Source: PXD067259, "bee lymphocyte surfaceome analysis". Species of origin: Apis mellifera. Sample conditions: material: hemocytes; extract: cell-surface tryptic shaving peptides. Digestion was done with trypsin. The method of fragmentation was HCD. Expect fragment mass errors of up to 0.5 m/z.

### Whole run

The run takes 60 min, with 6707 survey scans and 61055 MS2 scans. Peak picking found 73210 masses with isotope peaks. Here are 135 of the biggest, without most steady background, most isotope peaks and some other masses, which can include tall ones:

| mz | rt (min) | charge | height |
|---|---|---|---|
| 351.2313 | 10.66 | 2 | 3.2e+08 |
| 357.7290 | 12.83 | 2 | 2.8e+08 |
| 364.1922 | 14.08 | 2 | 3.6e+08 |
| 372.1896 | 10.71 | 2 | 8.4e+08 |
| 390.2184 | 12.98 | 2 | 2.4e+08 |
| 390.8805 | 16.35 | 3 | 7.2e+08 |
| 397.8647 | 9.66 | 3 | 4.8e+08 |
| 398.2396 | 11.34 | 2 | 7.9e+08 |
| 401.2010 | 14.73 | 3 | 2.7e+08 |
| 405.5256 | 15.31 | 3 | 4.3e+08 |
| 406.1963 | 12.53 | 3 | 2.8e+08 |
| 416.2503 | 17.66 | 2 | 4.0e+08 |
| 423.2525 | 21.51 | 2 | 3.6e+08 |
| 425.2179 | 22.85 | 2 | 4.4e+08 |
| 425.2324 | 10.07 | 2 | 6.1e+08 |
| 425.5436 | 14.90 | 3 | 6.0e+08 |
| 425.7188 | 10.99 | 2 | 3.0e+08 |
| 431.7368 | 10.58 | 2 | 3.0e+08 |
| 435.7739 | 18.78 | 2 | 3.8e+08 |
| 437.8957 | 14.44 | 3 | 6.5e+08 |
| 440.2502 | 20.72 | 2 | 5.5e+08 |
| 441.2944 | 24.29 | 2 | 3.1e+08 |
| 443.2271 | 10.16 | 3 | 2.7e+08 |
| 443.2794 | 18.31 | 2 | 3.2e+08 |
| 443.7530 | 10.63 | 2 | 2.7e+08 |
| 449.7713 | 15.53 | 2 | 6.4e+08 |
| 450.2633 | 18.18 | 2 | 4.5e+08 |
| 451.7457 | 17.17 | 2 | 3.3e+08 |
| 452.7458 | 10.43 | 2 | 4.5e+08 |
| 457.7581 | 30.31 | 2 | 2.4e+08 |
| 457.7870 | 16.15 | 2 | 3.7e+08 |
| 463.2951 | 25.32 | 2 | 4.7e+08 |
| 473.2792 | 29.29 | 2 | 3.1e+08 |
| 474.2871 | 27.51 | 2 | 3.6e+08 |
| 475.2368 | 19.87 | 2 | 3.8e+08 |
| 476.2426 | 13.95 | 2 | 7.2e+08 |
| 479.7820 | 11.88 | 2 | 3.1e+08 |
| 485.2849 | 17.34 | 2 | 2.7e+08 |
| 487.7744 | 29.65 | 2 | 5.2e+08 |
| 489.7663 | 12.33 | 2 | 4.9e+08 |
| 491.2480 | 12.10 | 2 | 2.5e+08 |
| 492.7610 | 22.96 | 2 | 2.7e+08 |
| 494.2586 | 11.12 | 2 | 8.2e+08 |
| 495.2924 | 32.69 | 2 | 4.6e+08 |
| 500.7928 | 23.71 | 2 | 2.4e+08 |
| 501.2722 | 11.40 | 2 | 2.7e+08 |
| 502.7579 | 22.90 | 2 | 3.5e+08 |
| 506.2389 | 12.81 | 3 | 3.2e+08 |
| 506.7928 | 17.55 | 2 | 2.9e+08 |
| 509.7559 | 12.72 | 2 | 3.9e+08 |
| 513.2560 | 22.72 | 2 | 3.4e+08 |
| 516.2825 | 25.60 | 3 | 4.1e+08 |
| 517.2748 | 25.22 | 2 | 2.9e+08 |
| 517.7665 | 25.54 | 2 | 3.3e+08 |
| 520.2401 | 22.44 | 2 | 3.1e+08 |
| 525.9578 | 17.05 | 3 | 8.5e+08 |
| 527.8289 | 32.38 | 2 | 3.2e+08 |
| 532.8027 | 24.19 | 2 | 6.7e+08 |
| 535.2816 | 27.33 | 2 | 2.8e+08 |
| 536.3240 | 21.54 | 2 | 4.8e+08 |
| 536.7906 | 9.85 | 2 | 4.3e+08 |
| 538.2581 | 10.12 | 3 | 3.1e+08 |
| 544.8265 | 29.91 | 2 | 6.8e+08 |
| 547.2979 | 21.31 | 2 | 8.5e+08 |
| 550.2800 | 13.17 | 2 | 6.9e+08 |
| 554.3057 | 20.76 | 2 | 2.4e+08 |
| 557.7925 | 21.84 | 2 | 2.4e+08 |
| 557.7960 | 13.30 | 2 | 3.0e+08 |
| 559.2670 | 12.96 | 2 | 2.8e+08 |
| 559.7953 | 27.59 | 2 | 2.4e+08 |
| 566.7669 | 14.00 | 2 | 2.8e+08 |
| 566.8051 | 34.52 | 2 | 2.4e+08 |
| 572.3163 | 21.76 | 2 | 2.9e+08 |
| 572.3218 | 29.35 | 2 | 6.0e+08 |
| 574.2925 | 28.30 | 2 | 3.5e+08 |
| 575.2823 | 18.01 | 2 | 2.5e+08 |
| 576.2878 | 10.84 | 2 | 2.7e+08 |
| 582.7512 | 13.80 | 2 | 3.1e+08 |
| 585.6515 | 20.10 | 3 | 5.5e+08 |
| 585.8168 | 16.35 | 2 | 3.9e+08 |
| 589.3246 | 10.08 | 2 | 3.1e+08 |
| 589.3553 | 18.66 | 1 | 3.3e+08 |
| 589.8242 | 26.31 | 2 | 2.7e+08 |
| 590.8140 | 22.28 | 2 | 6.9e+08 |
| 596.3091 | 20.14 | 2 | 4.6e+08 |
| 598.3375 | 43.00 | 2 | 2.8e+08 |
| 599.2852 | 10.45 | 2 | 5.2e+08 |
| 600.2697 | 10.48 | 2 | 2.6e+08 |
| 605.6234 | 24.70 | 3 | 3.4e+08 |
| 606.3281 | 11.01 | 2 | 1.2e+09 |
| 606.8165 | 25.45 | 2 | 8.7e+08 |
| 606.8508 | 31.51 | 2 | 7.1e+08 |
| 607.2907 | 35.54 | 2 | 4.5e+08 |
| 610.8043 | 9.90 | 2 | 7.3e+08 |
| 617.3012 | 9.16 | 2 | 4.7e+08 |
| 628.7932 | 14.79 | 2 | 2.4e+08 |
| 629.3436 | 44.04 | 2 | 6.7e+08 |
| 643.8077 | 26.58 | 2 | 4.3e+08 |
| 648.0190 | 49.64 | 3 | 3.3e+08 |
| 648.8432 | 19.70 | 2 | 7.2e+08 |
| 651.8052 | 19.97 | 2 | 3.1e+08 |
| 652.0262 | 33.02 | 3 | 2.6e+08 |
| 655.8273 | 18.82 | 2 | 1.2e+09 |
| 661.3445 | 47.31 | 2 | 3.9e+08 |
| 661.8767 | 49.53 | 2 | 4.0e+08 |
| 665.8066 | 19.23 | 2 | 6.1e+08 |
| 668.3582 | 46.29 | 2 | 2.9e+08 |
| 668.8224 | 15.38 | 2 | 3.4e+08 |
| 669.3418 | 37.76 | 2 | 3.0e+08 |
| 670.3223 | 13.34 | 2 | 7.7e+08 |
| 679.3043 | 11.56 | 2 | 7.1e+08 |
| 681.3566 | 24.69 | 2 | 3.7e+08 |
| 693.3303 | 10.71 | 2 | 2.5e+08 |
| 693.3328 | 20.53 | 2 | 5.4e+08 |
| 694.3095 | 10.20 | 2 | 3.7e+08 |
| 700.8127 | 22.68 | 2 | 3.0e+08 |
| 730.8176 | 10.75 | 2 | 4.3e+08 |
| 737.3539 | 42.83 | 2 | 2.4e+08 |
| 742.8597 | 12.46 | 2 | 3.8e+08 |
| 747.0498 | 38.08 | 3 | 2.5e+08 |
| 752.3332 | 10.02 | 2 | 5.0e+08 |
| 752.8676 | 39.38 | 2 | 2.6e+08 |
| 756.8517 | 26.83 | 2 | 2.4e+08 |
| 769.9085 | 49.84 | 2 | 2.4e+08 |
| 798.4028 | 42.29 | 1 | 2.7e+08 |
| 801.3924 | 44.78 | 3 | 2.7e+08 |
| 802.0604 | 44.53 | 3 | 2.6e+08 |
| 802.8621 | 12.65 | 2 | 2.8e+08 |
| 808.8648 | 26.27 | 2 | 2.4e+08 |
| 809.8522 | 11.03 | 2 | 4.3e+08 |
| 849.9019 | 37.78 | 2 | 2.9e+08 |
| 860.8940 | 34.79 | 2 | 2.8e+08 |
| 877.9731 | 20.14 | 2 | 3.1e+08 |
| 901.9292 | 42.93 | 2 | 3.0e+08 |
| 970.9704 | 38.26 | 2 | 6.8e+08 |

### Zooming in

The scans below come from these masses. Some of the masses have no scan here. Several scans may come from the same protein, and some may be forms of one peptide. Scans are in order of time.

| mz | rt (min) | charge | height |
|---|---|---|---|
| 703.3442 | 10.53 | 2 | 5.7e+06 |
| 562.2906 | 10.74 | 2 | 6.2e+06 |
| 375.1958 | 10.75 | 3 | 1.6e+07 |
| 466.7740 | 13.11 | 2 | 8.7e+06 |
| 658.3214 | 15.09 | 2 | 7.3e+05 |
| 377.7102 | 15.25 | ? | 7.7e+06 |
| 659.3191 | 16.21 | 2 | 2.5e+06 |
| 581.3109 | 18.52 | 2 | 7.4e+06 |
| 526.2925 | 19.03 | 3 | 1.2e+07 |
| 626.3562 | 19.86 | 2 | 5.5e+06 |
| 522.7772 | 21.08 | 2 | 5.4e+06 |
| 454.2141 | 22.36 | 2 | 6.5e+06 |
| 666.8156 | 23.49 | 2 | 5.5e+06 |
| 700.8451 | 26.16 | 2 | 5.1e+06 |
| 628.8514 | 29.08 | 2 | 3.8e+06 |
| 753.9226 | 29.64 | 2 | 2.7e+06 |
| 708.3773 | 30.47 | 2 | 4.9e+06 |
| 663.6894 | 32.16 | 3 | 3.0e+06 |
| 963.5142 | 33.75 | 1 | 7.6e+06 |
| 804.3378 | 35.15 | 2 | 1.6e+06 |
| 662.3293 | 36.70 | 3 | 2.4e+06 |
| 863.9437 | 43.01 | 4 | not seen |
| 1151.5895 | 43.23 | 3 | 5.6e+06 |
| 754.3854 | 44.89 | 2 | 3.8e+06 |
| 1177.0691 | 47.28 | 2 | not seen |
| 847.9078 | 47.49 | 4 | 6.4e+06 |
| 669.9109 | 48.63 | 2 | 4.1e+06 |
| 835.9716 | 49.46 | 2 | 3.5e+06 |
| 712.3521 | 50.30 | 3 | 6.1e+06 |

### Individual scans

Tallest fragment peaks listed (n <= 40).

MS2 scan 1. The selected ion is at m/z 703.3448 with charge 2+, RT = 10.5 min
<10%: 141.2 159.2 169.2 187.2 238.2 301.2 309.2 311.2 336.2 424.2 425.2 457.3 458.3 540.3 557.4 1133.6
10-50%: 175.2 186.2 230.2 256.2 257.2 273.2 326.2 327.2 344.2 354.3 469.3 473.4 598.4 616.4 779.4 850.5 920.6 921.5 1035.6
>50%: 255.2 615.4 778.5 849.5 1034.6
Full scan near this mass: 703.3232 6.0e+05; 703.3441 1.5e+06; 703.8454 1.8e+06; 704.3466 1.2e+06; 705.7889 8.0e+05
Identified fragments: none
Peptide: no reliable match

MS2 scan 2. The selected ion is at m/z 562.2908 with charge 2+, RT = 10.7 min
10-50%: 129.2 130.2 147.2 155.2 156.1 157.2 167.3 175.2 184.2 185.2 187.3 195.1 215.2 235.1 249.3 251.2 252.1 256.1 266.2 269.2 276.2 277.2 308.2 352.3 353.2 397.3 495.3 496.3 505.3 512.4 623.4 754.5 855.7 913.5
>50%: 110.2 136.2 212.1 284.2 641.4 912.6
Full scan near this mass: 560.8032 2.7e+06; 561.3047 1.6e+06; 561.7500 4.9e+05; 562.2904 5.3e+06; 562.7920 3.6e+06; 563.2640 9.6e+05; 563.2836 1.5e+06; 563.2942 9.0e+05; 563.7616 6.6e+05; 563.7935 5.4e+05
Identified fragments:
- y1 +K, 147.2
- y2 +H, 284.2
- y3 +L, 397.3
- y4 +D, 512.4
- y5 +E, 641.4
- y6 +I, 754.5
- y7 +T, 855.7
- y8 +G, 912.6
- y9^2 +P, 505.3
- b2 +NP, 212.1
- b3 +G, 269.2
- y1-18, 129.2
- y2-18, 266.2
- y4-17, 495.3
- b2-17, 195.1
- b3-18, 251.2
- b4-18, 352.3
- b4-17, 353.2
- a2, 184.2
- immonium H, 110.2
- y8 isotope, 913.5
Peptide: NPGTIEDLHK
Probability: 0.99
Alternative assignments: none in contention

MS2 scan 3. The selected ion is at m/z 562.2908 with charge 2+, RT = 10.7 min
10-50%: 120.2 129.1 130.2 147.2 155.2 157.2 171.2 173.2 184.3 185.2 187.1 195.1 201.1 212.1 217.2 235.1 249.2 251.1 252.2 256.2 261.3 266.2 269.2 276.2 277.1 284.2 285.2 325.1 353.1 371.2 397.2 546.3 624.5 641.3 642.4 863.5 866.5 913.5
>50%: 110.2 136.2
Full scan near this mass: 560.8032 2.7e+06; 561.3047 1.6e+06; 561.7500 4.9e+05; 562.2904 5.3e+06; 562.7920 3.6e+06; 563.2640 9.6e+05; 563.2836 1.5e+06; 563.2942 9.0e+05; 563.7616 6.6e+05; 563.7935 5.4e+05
Same precursor as scan 2 and at about the same time. Shared peaks include scan 2's b2, b3, y1, y2, y3 and y5.
Identified fragments:
- y1 +K, 147.2
- y2 +H, 284.2
- y3 +L, 397.2
- y5 +ED, 641.3
- b2 +NP, 212.1
- b3 +G, 269.2
- y1-18, 129.1
- y2-18, 266.2
- b2-17, 195.1
- b3-18, 251.1
- b3-17, 252.2
- b4-17, 353.1
- immonium H, 110.2
Peptide: NPGTIEDLHK
Probability: 0.99
Alternative assignments: none in contention

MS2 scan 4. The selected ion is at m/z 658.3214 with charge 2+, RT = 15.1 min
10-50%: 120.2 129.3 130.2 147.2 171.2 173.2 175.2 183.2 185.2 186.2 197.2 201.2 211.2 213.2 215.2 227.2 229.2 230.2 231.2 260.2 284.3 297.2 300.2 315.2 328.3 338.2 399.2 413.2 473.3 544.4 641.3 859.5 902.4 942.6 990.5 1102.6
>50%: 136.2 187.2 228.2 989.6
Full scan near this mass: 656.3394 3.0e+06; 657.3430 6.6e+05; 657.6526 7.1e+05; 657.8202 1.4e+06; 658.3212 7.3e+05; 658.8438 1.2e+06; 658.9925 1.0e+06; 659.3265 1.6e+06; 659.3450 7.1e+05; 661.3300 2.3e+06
Identified fragments: none
Peptide: none found

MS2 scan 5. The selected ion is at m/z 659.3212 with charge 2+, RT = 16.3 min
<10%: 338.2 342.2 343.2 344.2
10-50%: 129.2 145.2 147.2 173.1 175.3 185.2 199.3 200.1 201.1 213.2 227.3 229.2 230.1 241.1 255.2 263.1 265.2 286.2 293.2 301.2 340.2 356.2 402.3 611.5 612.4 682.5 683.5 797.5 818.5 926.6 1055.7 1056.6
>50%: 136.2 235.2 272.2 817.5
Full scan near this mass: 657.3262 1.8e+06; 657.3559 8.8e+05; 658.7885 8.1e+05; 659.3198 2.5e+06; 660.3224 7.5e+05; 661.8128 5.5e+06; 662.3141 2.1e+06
Identified fragments:
- y1 +R, 175.3
- y2 +P, 272.2
- y5 +PLE, 611.5
- y6 +A, 682.5
- y7 +D, 797.5
- y8 +E, 926.6
- y9 +E, 1055.7
- b2 +VY, 263.1
- y2-17, 255.2
- a2, 235.2
- immonium Y, 136.2
- y5 isotope, 612.4
- y6 isotope, 683.5
- y9 isotope, 1056.6
Peptide: VYEEDAPLEPR
Probability: 0.99
Alternative assignments: none in contention

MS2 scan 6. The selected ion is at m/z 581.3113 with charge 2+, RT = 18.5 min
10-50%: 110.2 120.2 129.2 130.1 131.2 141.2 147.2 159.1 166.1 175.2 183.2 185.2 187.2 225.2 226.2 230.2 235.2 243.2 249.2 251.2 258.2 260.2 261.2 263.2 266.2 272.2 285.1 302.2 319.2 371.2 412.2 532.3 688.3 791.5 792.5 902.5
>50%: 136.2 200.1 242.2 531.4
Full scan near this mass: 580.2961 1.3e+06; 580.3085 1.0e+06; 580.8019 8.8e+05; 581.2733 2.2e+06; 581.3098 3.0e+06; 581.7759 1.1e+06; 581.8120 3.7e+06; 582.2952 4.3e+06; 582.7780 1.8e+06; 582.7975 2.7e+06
Identified fragments:
- y1 +K, 147.2
- y2 +L, 260.2
- y5 +PSS, 531.4
- y5^2, 266.2
- y7 +PY, 791.5
- b2 +LQ, 242.2
- b3 +E, 371.2
- y1-18, 129.2
- y1-17, 130.1
- b2-17, 225.2
- b8 or y8-18, 902.5
- immonium Y, 136.2
- y5 isotope, 532.3
- y7 isotope, 792.5
Peptide: LQEPYPSSLK
Probability: 0.99
Alternative assignments: none in contention

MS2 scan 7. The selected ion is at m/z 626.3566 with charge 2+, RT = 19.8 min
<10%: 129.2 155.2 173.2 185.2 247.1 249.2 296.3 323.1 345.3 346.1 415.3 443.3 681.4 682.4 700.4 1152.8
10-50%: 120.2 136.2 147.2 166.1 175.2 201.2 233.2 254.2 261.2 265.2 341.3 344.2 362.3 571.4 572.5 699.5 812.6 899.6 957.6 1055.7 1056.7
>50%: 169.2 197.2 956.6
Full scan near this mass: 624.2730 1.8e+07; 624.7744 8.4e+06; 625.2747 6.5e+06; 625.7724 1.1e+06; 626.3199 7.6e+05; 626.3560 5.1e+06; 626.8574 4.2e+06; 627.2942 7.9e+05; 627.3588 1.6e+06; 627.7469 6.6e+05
Identified fragments:
- y1 +R, 175.2
- y3 +VA, 345.3
- y5 +PE, 571.4
- y6 +Q, 699.5
- y7 +I, 812.6
- y8 +S, 899.6
- y9 +G, 956.6
- y10 +V, 1055.7
- y11 +P, 1152.8
- b2 +VP, 197.2
- b3 +V, 296.3
- y6-17, 682.4
- a2, 169.2
- y5 isotope, 572.5
- y6 isotope, 700.4
- y9 isotope, 957.6
- y10 isotope, 1056.7
Peptide: VPVGSIQPEVAR
Probability: 0.99
Alternative assignments: none in contention

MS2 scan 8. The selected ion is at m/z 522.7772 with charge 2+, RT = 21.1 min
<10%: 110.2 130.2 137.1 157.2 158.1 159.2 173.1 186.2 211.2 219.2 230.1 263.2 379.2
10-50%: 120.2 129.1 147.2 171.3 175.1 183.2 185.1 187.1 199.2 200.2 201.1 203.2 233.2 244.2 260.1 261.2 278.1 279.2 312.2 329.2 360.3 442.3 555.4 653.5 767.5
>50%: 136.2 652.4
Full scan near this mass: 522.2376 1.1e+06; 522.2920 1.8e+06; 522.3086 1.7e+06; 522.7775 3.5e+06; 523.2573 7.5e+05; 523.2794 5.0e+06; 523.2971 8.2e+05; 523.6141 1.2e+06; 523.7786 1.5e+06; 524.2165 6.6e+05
Identified fragments:
- y1 +R, 175.1
- y3 +GP, 329.2
- y4 +L, 442.3
- y5 +L, 555.4
- y6 +P, 652.4
- y7 +D, 767.5
- b2 +YN, 278.1
- y1-18, 157.2
- y1-17, 158.1
- b2-18, 260.1
- b2-17, 261.2
- y6 isotope, 653.5
Peptide: YNDPLLGPR
Probability: 0.99
Alternative assignments: none in contention

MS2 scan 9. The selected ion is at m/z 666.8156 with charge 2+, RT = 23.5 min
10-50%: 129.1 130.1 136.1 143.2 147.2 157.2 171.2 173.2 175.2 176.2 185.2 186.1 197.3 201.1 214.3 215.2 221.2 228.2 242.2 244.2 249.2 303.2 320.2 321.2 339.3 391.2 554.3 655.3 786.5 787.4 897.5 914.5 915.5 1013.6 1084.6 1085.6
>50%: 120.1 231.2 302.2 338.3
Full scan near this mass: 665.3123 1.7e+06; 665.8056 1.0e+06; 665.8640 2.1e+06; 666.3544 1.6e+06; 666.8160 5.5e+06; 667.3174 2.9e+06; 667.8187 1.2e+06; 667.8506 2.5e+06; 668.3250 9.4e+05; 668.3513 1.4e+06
Identified fragments:
- y1 +R, 175.2
- y2 +Y, 338.3
- y4 +TD, 554.3
- y5 +T, 655.3
- y6 +M, 786.5
- y7 +Q, 914.5
- y8 +V, 1013.6
- y9 +A, 1084.6
- b2 +FT, 249.2
- b3 +A, 320.2
- y1-18, 157.2
- y7-17, 897.5
- b2-18, 231.2
- b3-18, 302.2
- a2, 221.2
- a4, 391.2
- immonium Y, 136.1
- y6 isotope, 787.4
- y7 isotope, 915.5
- y9 isotope, 1085.6
Peptide: FTAVQMTTDYR
Probability: 0.99
Alternative assignments: none in contention

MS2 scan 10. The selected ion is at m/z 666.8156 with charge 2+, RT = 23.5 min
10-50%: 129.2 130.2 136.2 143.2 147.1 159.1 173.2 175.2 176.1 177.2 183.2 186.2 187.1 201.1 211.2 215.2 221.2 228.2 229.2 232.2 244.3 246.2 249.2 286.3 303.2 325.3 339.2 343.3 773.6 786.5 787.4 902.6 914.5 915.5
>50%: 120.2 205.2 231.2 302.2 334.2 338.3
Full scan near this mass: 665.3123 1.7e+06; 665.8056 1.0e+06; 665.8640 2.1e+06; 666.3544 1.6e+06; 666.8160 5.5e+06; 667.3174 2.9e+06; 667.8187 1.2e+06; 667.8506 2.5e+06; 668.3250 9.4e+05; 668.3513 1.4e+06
The same precursor as scan 9 and at about the same time. The peaks in common include that scan's b2, y1, y2, y6 and y7.
Identified fragments:
- y1 +R, 175.2
- y2 +Y, 338.3
- y6, 786.5
- y7 +Q, 914.5
- b2 +FT, 249.2
- b2-18, 231.2
- b3-18, 302.2
- a2, 221.2
- immonium Y, 136.2
Peptide: FTAVQMTTDYR
Probability: 0.99
Alternative assignments: none in contention

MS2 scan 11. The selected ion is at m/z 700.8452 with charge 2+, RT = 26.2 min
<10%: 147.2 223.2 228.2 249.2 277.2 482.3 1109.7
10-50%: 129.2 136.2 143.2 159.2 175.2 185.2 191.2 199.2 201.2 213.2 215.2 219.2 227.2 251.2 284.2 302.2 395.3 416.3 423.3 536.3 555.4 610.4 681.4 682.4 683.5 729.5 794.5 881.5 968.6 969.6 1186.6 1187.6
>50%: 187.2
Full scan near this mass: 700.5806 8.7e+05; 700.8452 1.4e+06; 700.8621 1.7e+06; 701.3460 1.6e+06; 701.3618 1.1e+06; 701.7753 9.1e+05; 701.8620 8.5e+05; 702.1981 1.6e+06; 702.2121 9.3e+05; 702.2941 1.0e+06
Identified fragments:
- y1 +R, 175.2
- y3 +GY, 395.3
- y4 +S, 482.3
- y5 +Q, 610.4
- y6 +A, 681.4
- y7 +I, 794.5
- y8 +S, 881.5
- y9 +S, 968.6
- y11 +SM, 1186.6
- b2 +TI, 215.2
- b3 +S, 302.2
- b3-18, 284.2
- a2, 187.2
- immonium Y, 136.2
- y9 isotope, 969.6
- y11 isotope, 1187.6
Peptide: TISMSSIAQSGYR
Probability: 0.99
Alternative assignments: none in contention

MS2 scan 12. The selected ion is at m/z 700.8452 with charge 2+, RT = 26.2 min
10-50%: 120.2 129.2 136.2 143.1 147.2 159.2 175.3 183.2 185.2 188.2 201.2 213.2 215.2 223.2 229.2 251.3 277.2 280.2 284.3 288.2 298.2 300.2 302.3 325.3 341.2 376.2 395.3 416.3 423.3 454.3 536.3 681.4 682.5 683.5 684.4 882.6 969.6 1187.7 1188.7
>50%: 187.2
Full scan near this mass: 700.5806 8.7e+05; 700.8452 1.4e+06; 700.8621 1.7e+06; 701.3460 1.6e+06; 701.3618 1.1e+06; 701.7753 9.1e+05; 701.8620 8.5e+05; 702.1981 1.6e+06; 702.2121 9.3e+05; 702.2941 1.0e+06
Same precursor as scan 11 and at about the same time. The peaks in common include that scan's b2, b3, y1, y3 and y6.
Identified fragments:
- y1 +R, 175.3
- y3 +GY, 395.3
- y6 +AQS, 681.4
- y6^2, 341.2
- b2 +TI, 215.2
- b3 +S, 302.3
- b3-18, 284.3
- a2, 187.2
- immonium Y, 136.2
Peptide: TISMSSIAQSGYR
Probability: 0.50
Alternative assignments: none in contention

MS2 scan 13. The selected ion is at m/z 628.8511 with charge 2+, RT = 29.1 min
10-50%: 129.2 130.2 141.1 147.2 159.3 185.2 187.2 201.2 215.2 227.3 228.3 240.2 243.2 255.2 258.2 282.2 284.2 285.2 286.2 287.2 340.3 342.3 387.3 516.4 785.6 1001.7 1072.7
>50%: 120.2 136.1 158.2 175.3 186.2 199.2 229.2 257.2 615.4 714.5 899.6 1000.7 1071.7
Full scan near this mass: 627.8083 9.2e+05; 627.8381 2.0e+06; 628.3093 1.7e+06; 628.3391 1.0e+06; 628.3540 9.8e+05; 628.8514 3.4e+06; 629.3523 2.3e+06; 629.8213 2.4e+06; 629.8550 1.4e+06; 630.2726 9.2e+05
Identified fragments:
- y1 +R, 175.3
- y3 +IV, 387.3
- y4 +E, 516.4
- y5 +V, 615.4
- y6 +V, 714.5
- y7 +A, 785.6
- y8 +N, 899.6
- y9 +T, 1000.7
- y10 +A, 1071.7
- b2 +NA, 186.2
- b3 +A, 257.2
- b3-17, 240.2
- b4-18, 340.3
- a2, 158.2
- a3, 229.2
- y9 isotope, 1001.7
- y10 isotope, 1072.7
Peptide: NAATNAVVEIVR
Probability: 0.99
Alternative assignments: none in contention

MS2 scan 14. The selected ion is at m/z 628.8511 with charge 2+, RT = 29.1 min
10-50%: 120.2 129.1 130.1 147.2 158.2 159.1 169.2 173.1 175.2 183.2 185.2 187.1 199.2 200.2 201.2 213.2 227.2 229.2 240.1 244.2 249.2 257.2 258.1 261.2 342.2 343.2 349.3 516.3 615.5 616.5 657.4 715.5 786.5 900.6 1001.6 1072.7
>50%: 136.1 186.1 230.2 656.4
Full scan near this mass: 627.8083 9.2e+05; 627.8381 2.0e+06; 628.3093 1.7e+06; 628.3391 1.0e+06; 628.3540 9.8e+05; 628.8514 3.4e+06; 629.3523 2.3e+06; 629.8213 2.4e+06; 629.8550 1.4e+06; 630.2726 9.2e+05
Same precursor as scan 13 and at about the same time. Shared peaks include that scan's b2, b3, y1, y4 and y5.
Identified fragments:
- y1 +R, 175.2
- y4 +EIV, 516.3
- y5 +V, 615.5
- b2 +NA, 186.1
- b3 +A, 257.2
- b2-17, 169.2
- b3-17, 240.1
- a2, 158.2
- a3, 229.2
Peptide: NAATNAVVEIVR
Probability: 0.90
Alternative assignments: none in contention

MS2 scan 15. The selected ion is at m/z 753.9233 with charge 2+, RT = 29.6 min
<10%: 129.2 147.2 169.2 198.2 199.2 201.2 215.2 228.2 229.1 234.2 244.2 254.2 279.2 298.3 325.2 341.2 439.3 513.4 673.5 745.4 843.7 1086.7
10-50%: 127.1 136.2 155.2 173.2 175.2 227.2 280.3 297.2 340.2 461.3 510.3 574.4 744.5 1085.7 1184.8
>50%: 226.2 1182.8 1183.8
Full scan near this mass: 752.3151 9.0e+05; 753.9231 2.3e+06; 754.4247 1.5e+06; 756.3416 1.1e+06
Identified fragments:
- y1 +R, 175.2
- y6, 574.4
- y7 +V, 673.5
- y8 +A, 744.5
- y9 +V, 843.7
- y12 +GGQ, 1085.7
- y13 +P, 1182.8
- b2 +GP, 155.2
- b3 +A, 226.2
- b4 +V, 325.2
- y2-17, 215.2
- a2, 127.1
- a3, 198.2
- a4, 297.2
- y5 or b6-18, 461.3
- y12 isotope, 1086.7
- y13 isotope, 1183.8
Peptide: GPAVPGGQVAVLSAAGR
Probability: 0.99
Alternative assignments: none in contention

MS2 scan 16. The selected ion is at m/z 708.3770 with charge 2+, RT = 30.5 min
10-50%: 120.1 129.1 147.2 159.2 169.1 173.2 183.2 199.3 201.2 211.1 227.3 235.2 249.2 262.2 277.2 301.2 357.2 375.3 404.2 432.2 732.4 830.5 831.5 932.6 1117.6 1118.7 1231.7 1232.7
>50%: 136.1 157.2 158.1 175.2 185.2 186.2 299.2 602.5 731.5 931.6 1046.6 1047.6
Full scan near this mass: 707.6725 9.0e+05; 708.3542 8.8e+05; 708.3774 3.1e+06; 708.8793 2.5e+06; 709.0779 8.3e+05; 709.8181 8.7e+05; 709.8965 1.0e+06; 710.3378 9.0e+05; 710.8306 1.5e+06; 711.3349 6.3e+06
Identified fragments:
- y1 +R, 175.2
- y2 +S, 262.2
- y3 +I, 375.3
- y5 +NI, 602.5
- y6 +E, 731.5
- y7 +V, 830.5
- y8 +T, 931.6
- y9 +D, 1046.6
- y10 +A, 1117.6
- y11 +N, 1231.7
- b2 +IA, 185.2
- b3 +N, 299.2
- a2 or y1-18, 157.2
- y6-18^2 or y3-18, 357.2
- y6 isotope, 732.4
- y7 isotope, 831.5
- y8 isotope, 932.6
- y9 isotope, 1047.6
- y10 isotope, 1118.7
- y11 isotope, 1232.7
Peptide: IANADTVENIISR
Probability: 0.99
Alternative assignments: none in contention

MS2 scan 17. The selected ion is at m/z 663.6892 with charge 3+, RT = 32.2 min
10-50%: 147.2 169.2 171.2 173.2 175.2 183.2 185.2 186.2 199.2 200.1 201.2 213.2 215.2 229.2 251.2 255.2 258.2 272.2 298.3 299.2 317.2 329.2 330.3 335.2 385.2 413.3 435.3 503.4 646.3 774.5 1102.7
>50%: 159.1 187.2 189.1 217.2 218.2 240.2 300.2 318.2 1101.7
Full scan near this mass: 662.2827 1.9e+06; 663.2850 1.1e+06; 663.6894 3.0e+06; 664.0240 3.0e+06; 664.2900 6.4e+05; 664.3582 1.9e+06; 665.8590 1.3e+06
Identified fragments:
- y1 +K, 147.2
- y2 +A, 218.2
- y3 +V, 317.2
- y4 +W, 503.4
- y7 +GTI, 774.5
- y10 +PTE, 1101.7
- b2 +SE, 217.2
- b3 +T, 318.2
- y2-17, 201.2
- b2-18, 199.2
- b3-18, 300.2
- b4-18, 413.3
- a2, 189.1
- immonium W, 159.1
- y10 isotope, 1102.7
Peptide: SETLTVEKPTEGTIWVAK
Probability: 0.90
Alternative assignments: none in contention

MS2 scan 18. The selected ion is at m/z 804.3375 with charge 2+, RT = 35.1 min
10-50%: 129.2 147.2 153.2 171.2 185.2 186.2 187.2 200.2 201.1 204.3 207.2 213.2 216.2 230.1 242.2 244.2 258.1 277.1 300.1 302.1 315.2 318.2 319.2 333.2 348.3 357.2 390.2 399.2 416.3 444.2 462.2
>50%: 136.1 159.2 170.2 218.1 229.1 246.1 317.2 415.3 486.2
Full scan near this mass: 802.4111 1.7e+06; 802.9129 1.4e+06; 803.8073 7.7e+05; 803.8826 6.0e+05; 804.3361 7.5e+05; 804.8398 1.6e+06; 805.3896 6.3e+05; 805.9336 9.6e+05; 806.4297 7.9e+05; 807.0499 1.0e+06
Identified fragments:
- y1 +K, 147.2
- y2 +G, 204.3
- y3 +E, 333.2
- b2 +NM, 246.1
- b3 +A, 317.2
- y1-18, 129.2
- y2-17, 187.2
- y3-18, 315.2
- b2-17, 229.1
- b3-17, 300.1
- a2, 218.1
- b4-18 or y4, 462.2
- immonium Y, 136.1
Peptide: NMAYQDFFEEEGK
Probability: 0.99
Alternative assignments: none in contention

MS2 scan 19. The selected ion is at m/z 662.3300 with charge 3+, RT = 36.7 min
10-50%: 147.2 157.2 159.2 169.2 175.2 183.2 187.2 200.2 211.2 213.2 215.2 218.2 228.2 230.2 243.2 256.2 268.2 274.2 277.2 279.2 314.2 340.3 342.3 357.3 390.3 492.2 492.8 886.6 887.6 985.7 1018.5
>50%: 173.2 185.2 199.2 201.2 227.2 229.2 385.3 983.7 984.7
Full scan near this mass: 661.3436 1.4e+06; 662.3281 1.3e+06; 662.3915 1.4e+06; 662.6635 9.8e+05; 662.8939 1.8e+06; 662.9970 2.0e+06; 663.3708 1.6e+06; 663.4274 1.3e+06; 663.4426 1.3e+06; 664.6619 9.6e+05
Identified fragments: none
Peptide: none found

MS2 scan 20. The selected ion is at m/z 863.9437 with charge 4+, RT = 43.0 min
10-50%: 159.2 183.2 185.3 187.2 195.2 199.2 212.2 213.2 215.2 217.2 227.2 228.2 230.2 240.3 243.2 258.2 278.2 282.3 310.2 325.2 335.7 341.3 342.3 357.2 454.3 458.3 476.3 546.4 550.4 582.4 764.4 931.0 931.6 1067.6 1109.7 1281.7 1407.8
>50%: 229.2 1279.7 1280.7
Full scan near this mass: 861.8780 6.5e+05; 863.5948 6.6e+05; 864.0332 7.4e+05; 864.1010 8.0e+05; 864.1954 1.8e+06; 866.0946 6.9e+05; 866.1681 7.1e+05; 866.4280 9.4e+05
Identified fragments:
- y5, 550.4
- y7 +TL, 764.4
- y10 +SSE, 1067.6
- y12 +PD, 1279.7
- y13 +K, 1407.8
- y17^2, 931.0
- b2 +AS, 159.2
- b3 +V, 258.2
- b3-18, 240.3
- y12 isotope, 1280.7
Peptide: ASVPPPPSPPPPTSGLLPNLEKPDSSETLNSSSR
Probability: 0.90
Alternative assignments: none in contention

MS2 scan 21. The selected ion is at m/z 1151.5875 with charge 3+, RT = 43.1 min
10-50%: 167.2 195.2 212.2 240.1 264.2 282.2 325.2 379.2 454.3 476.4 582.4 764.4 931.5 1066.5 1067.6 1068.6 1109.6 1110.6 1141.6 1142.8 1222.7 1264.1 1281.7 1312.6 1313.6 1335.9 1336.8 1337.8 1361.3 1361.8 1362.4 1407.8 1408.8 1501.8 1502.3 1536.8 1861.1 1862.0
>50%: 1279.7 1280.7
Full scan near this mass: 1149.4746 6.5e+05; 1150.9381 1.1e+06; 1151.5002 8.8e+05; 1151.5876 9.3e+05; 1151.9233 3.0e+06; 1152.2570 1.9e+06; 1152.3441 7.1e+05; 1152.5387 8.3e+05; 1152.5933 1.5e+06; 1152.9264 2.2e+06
Same neutral mass as scan 20, at another charge and at about the same time. Shared peaks include that scan's y7, y10, y12 and y13.
Identified fragments:
- y7, 764.4
- y10 +SSE, 1067.6
- y12 +PD, 1279.7
- y13 +K, 1407.8
- y14 +E, 1536.8
- y17 +PNL, 1861.1
- y25^2, 1312.6
- b13, 1222.7
- y10 isotope, 1068.6
- y12 isotope, 1280.7
Peptide: ASVPPPPSPPPPTSGLLPNLEKPDSSETLNSSSR
Probability: 0.90
Alternative assignments: none in contention

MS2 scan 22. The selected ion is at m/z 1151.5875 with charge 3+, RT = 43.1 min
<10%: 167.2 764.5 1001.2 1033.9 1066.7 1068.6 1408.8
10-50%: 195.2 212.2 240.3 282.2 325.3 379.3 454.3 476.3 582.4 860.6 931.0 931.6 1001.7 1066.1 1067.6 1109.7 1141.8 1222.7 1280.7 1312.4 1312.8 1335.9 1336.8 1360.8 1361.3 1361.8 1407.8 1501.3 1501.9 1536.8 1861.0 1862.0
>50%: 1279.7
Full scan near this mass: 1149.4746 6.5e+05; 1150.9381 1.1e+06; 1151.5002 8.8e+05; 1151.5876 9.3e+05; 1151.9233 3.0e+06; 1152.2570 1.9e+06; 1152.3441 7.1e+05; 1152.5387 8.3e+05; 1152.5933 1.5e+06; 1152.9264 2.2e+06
The same precursor as scan 21 and at about the same time. Shared peaks include scan 21's b13, y7, y10, y12, y13, y14, y17 and y25^2.
Identified fragments:
- y7, 764.5
- y10 +SSE, 1067.6
- y12 +PD, 1279.7
- y13 +K, 1407.8
- y14 +E, 1536.8
- y17 +PNL, 1861.0
- y17^2, 931.0
- y25^2, 1312.4
- y26^2 +P, 1360.8
- y29^2 +PPS, 1501.3
- y30^3 +P, 1033.9
- y31^3 +P, 1066.1
- b13, 1222.7
- b3-18, 240.3
- y10 isotope, 1068.6
- y12 isotope, 1280.7
- y13 isotope, 1408.8
- y17 isotope, 1862.0
Peptide: ASVPPPPSPPPPTSGLLPNLEKPDSSETLNSSSR
Probability: 0.90
Alternative assignments: none in contention

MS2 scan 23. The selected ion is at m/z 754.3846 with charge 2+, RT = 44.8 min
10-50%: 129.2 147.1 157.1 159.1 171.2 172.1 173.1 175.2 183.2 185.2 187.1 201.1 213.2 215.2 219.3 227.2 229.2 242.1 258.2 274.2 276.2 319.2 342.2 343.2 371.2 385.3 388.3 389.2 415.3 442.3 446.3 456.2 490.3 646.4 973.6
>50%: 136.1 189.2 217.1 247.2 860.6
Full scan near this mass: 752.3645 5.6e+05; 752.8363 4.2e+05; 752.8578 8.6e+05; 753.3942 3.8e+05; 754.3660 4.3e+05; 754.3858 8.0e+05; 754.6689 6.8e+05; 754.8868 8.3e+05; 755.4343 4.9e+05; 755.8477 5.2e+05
Identified fragments:
- y1 +K, 147.1
- y2 +E, 276.2
- y4 +AV, 446.3
- y6 +AE, 646.4
- y8 +TL, 860.6
- y9 +L, 973.6
- b2 +SE, 217.1
- b3 +G, 274.2
- b4 +N, 388.3
- y1-18, 129.2
- b4-17, 371.2
- a2, 189.2
Peptide: SEGNFLTLAEAVEK
Probability: 0.99
Alternative assignments: none in contention

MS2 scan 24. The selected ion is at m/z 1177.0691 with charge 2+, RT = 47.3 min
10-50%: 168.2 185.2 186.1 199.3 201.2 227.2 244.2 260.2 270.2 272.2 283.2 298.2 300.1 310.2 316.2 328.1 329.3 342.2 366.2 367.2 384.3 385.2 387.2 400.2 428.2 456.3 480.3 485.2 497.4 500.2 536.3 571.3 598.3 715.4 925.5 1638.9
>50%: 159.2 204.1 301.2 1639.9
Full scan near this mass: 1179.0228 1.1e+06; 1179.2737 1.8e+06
Identified fragments:
- y2 +LK, 260.2
- b2 +GT, 159.2
- b4 +GI, 329.3
- b5 +V, 428.2
- b8 +TSV, 715.4
- b7-18, 598.3
- a4, 301.2
- a5, 400.2
Peptide: GTGIVTSVPSDSPDDYAALMDLK picked at isotope +1
Probability: 0.60
Alternative assignments: none in contention

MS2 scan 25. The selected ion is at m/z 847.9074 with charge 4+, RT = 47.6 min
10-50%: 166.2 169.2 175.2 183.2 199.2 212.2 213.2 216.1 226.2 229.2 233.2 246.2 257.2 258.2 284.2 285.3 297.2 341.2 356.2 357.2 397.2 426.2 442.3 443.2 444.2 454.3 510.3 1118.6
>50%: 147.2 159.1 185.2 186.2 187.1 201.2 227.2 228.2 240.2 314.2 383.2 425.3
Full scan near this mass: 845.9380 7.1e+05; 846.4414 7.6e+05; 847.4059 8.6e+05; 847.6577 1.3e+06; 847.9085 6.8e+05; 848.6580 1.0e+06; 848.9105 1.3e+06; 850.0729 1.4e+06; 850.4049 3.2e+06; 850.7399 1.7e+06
Identified fragments: none
Peptide: not identified

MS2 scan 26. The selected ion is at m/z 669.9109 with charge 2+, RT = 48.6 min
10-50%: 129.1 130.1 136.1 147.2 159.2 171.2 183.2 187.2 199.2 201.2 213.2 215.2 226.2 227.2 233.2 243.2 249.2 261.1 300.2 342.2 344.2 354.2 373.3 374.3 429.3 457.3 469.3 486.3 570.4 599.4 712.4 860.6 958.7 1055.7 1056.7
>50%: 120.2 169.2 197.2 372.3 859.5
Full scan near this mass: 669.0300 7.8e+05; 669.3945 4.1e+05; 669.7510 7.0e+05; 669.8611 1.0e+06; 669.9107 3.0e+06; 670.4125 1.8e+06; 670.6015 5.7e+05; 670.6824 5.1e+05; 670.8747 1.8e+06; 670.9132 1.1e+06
Identified fragments:
- y1 +K, 147.2
- y3 +PQ, 372.3
- y4 +N, 486.3
- y5 +I, 599.4
- y6 +I, 712.4
- y7 +F, 859.5
- y8 +V, 958.7
- y9 +P, 1055.7
- b2 +LG, 171.2
- y1-18, 129.1
- y3-18, 354.2
- y4-17, 469.3
- immonium F, 120.2
- y3 isotope, 373.3
- y7 isotope, 860.6
- y9 isotope, 1056.7
Peptide: LGIPVFIINPQK
Probability: 0.99
Alternative assignments: none in contention

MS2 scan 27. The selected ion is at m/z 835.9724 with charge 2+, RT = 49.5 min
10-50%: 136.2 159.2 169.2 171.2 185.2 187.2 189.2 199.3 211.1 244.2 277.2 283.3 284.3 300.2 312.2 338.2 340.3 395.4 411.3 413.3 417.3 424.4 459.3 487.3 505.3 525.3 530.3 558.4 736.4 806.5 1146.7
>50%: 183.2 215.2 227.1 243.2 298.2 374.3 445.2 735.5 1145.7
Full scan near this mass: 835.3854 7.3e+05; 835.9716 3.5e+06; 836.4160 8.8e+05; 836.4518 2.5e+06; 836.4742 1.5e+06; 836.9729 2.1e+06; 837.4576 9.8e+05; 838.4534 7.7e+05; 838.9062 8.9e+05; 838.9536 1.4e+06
Identified fragments:
- y3 +NYK, 424.4
- y4 +T, 525.3
- y6 +PL, 735.5
- y7 +A, 806.5
- y10 +PLE, 1145.7
- b2 +EI, 243.2
- b4 +LG, 413.3
- y8-18^2, 459.3
- b3-18, 338.2
- b4-18, 395.4
- a2, 215.2
- immonium Y, 136.2
Peptide: EILGLPLEAPLTNYK
Probability: 0.99
Alternative assignments: none in contention

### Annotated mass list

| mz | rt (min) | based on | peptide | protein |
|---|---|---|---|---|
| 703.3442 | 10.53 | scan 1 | unlabelled | - |
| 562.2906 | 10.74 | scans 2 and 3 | NPGTIEDLHK | Mitochondrial import receptor subunit TOM40 homolog 1 (A0A7M7R299) |
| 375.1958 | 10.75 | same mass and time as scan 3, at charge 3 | NPGTIEDLHK | Mitochondrial import receptor subunit TOM40 homolog 1 (A0A7M7R299) |
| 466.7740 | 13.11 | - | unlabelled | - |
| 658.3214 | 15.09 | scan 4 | unlabelled | - |
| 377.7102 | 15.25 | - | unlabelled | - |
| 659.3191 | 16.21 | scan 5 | VYEEDAPLEPR | leucine--tRNA ligase (A0A7M7TFB6) |
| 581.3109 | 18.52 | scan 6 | LQEPYPSSLK | leucine--tRNA ligase (A0A7M7TFB6) |
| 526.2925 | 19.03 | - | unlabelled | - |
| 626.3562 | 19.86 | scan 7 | VPVGSIQPEVAR | HEAT repeat-containing protein 1 (A0A7M7R700) |
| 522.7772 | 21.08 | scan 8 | YNDPLLGPR | leucine--tRNA ligase (A0A7M7TFB6) |
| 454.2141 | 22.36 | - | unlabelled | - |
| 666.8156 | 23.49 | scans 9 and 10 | FTAVQMTTDYR | Mitochondrial import receptor subunit TOM40 homolog 1 (A0A7M7R299) |
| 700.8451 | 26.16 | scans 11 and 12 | TISMSSIAQSGYR | Mitochondrial import receptor subunit TOM40 homolog 1 (A0A7M7R299) |
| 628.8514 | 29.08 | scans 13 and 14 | NAATNAVVEIVR | HEAT repeat-containing protein 1 (A0A7M7R700) |
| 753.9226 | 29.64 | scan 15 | GPAVPGGQVAVLSAAGR | Mitochondrial import receptor subunit TOM40 homolog 1 (A0A7M7R299) |
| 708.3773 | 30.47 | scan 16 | IANADTVENIISR | leucine--tRNA ligase (A0A7M7TFB6) |
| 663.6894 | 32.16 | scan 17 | SETLTVEKPTEGTIWVAK | leucine--tRNA ligase (A0A7M7TFB6) |
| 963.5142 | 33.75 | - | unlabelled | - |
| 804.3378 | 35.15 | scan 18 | NMAYQDFFEEEGK | leucine--tRNA ligase (A0A7M7TFB6) |
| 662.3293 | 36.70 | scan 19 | unlabelled | - |
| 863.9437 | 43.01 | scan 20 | ASVPPPPSPPPPTSGLLPNLEKPDSSETLNSSSR | Mitochondrial import receptor subunit TOM40 homolog 1 (A0A7M7R299) |
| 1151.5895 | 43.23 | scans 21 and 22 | ASVPPPPSPPPPTSGLLPNLEKPDSSETLNSSSR | Mitochondrial import receptor subunit TOM40 homolog 1 (A0A7M7R299) |
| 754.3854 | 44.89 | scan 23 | SEGNFLTLAEAVEK | leucine--tRNA ligase (A0A7M7TFB6) |
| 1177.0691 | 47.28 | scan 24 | GTGIVTSVPSDSPDDYAALMDLK picked at isotope +1 (uncertain) | leucine--tRNA ligase (A0A7M7TFB6), if the peptide is right |
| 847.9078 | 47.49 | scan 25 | unlabelled | - |
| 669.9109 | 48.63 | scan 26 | LGIPVFIINPQK | leucine--tRNA ligase (A0A7M7TFB6) |
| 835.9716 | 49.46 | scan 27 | EILGLPLEAPLTNYK | leucine--tRNA ligase (A0A7M7TFB6) |
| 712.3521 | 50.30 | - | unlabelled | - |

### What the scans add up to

- Scans 2, 3, 9, 10, 11, 15, 20, 21 and 22: 5 peptides of Mitochondrial import receptor subunit TOM40 homolog 1 (408284, A0A7M7R299). These scans cover residues 7-40, 47-56, 86-98, 153-163 and 208-224 of its 332 residues. Scan 12 may belong here too.
- Scans 5, 6, 8, 16, 17, 18, 23, 26 and 27: 9 peptides of leucine--tRNA ligase (LOC412282, A0A7M7TFB6). These scans cover residues 30-40, 269-278, 331-343, 354-368, 718-731, 926-943, 1066-1077, 1088-1100 and 1119-1127 of its 1181 residues. Scan 24 may belong here too.
- Scans 7, 13 and 14: 2 peptides of HEAT repeat-containing protein 1 (LOC410319, A0A7M7R700). These scans cover residues 670-681 and 1995-2006 of its 2057 residues.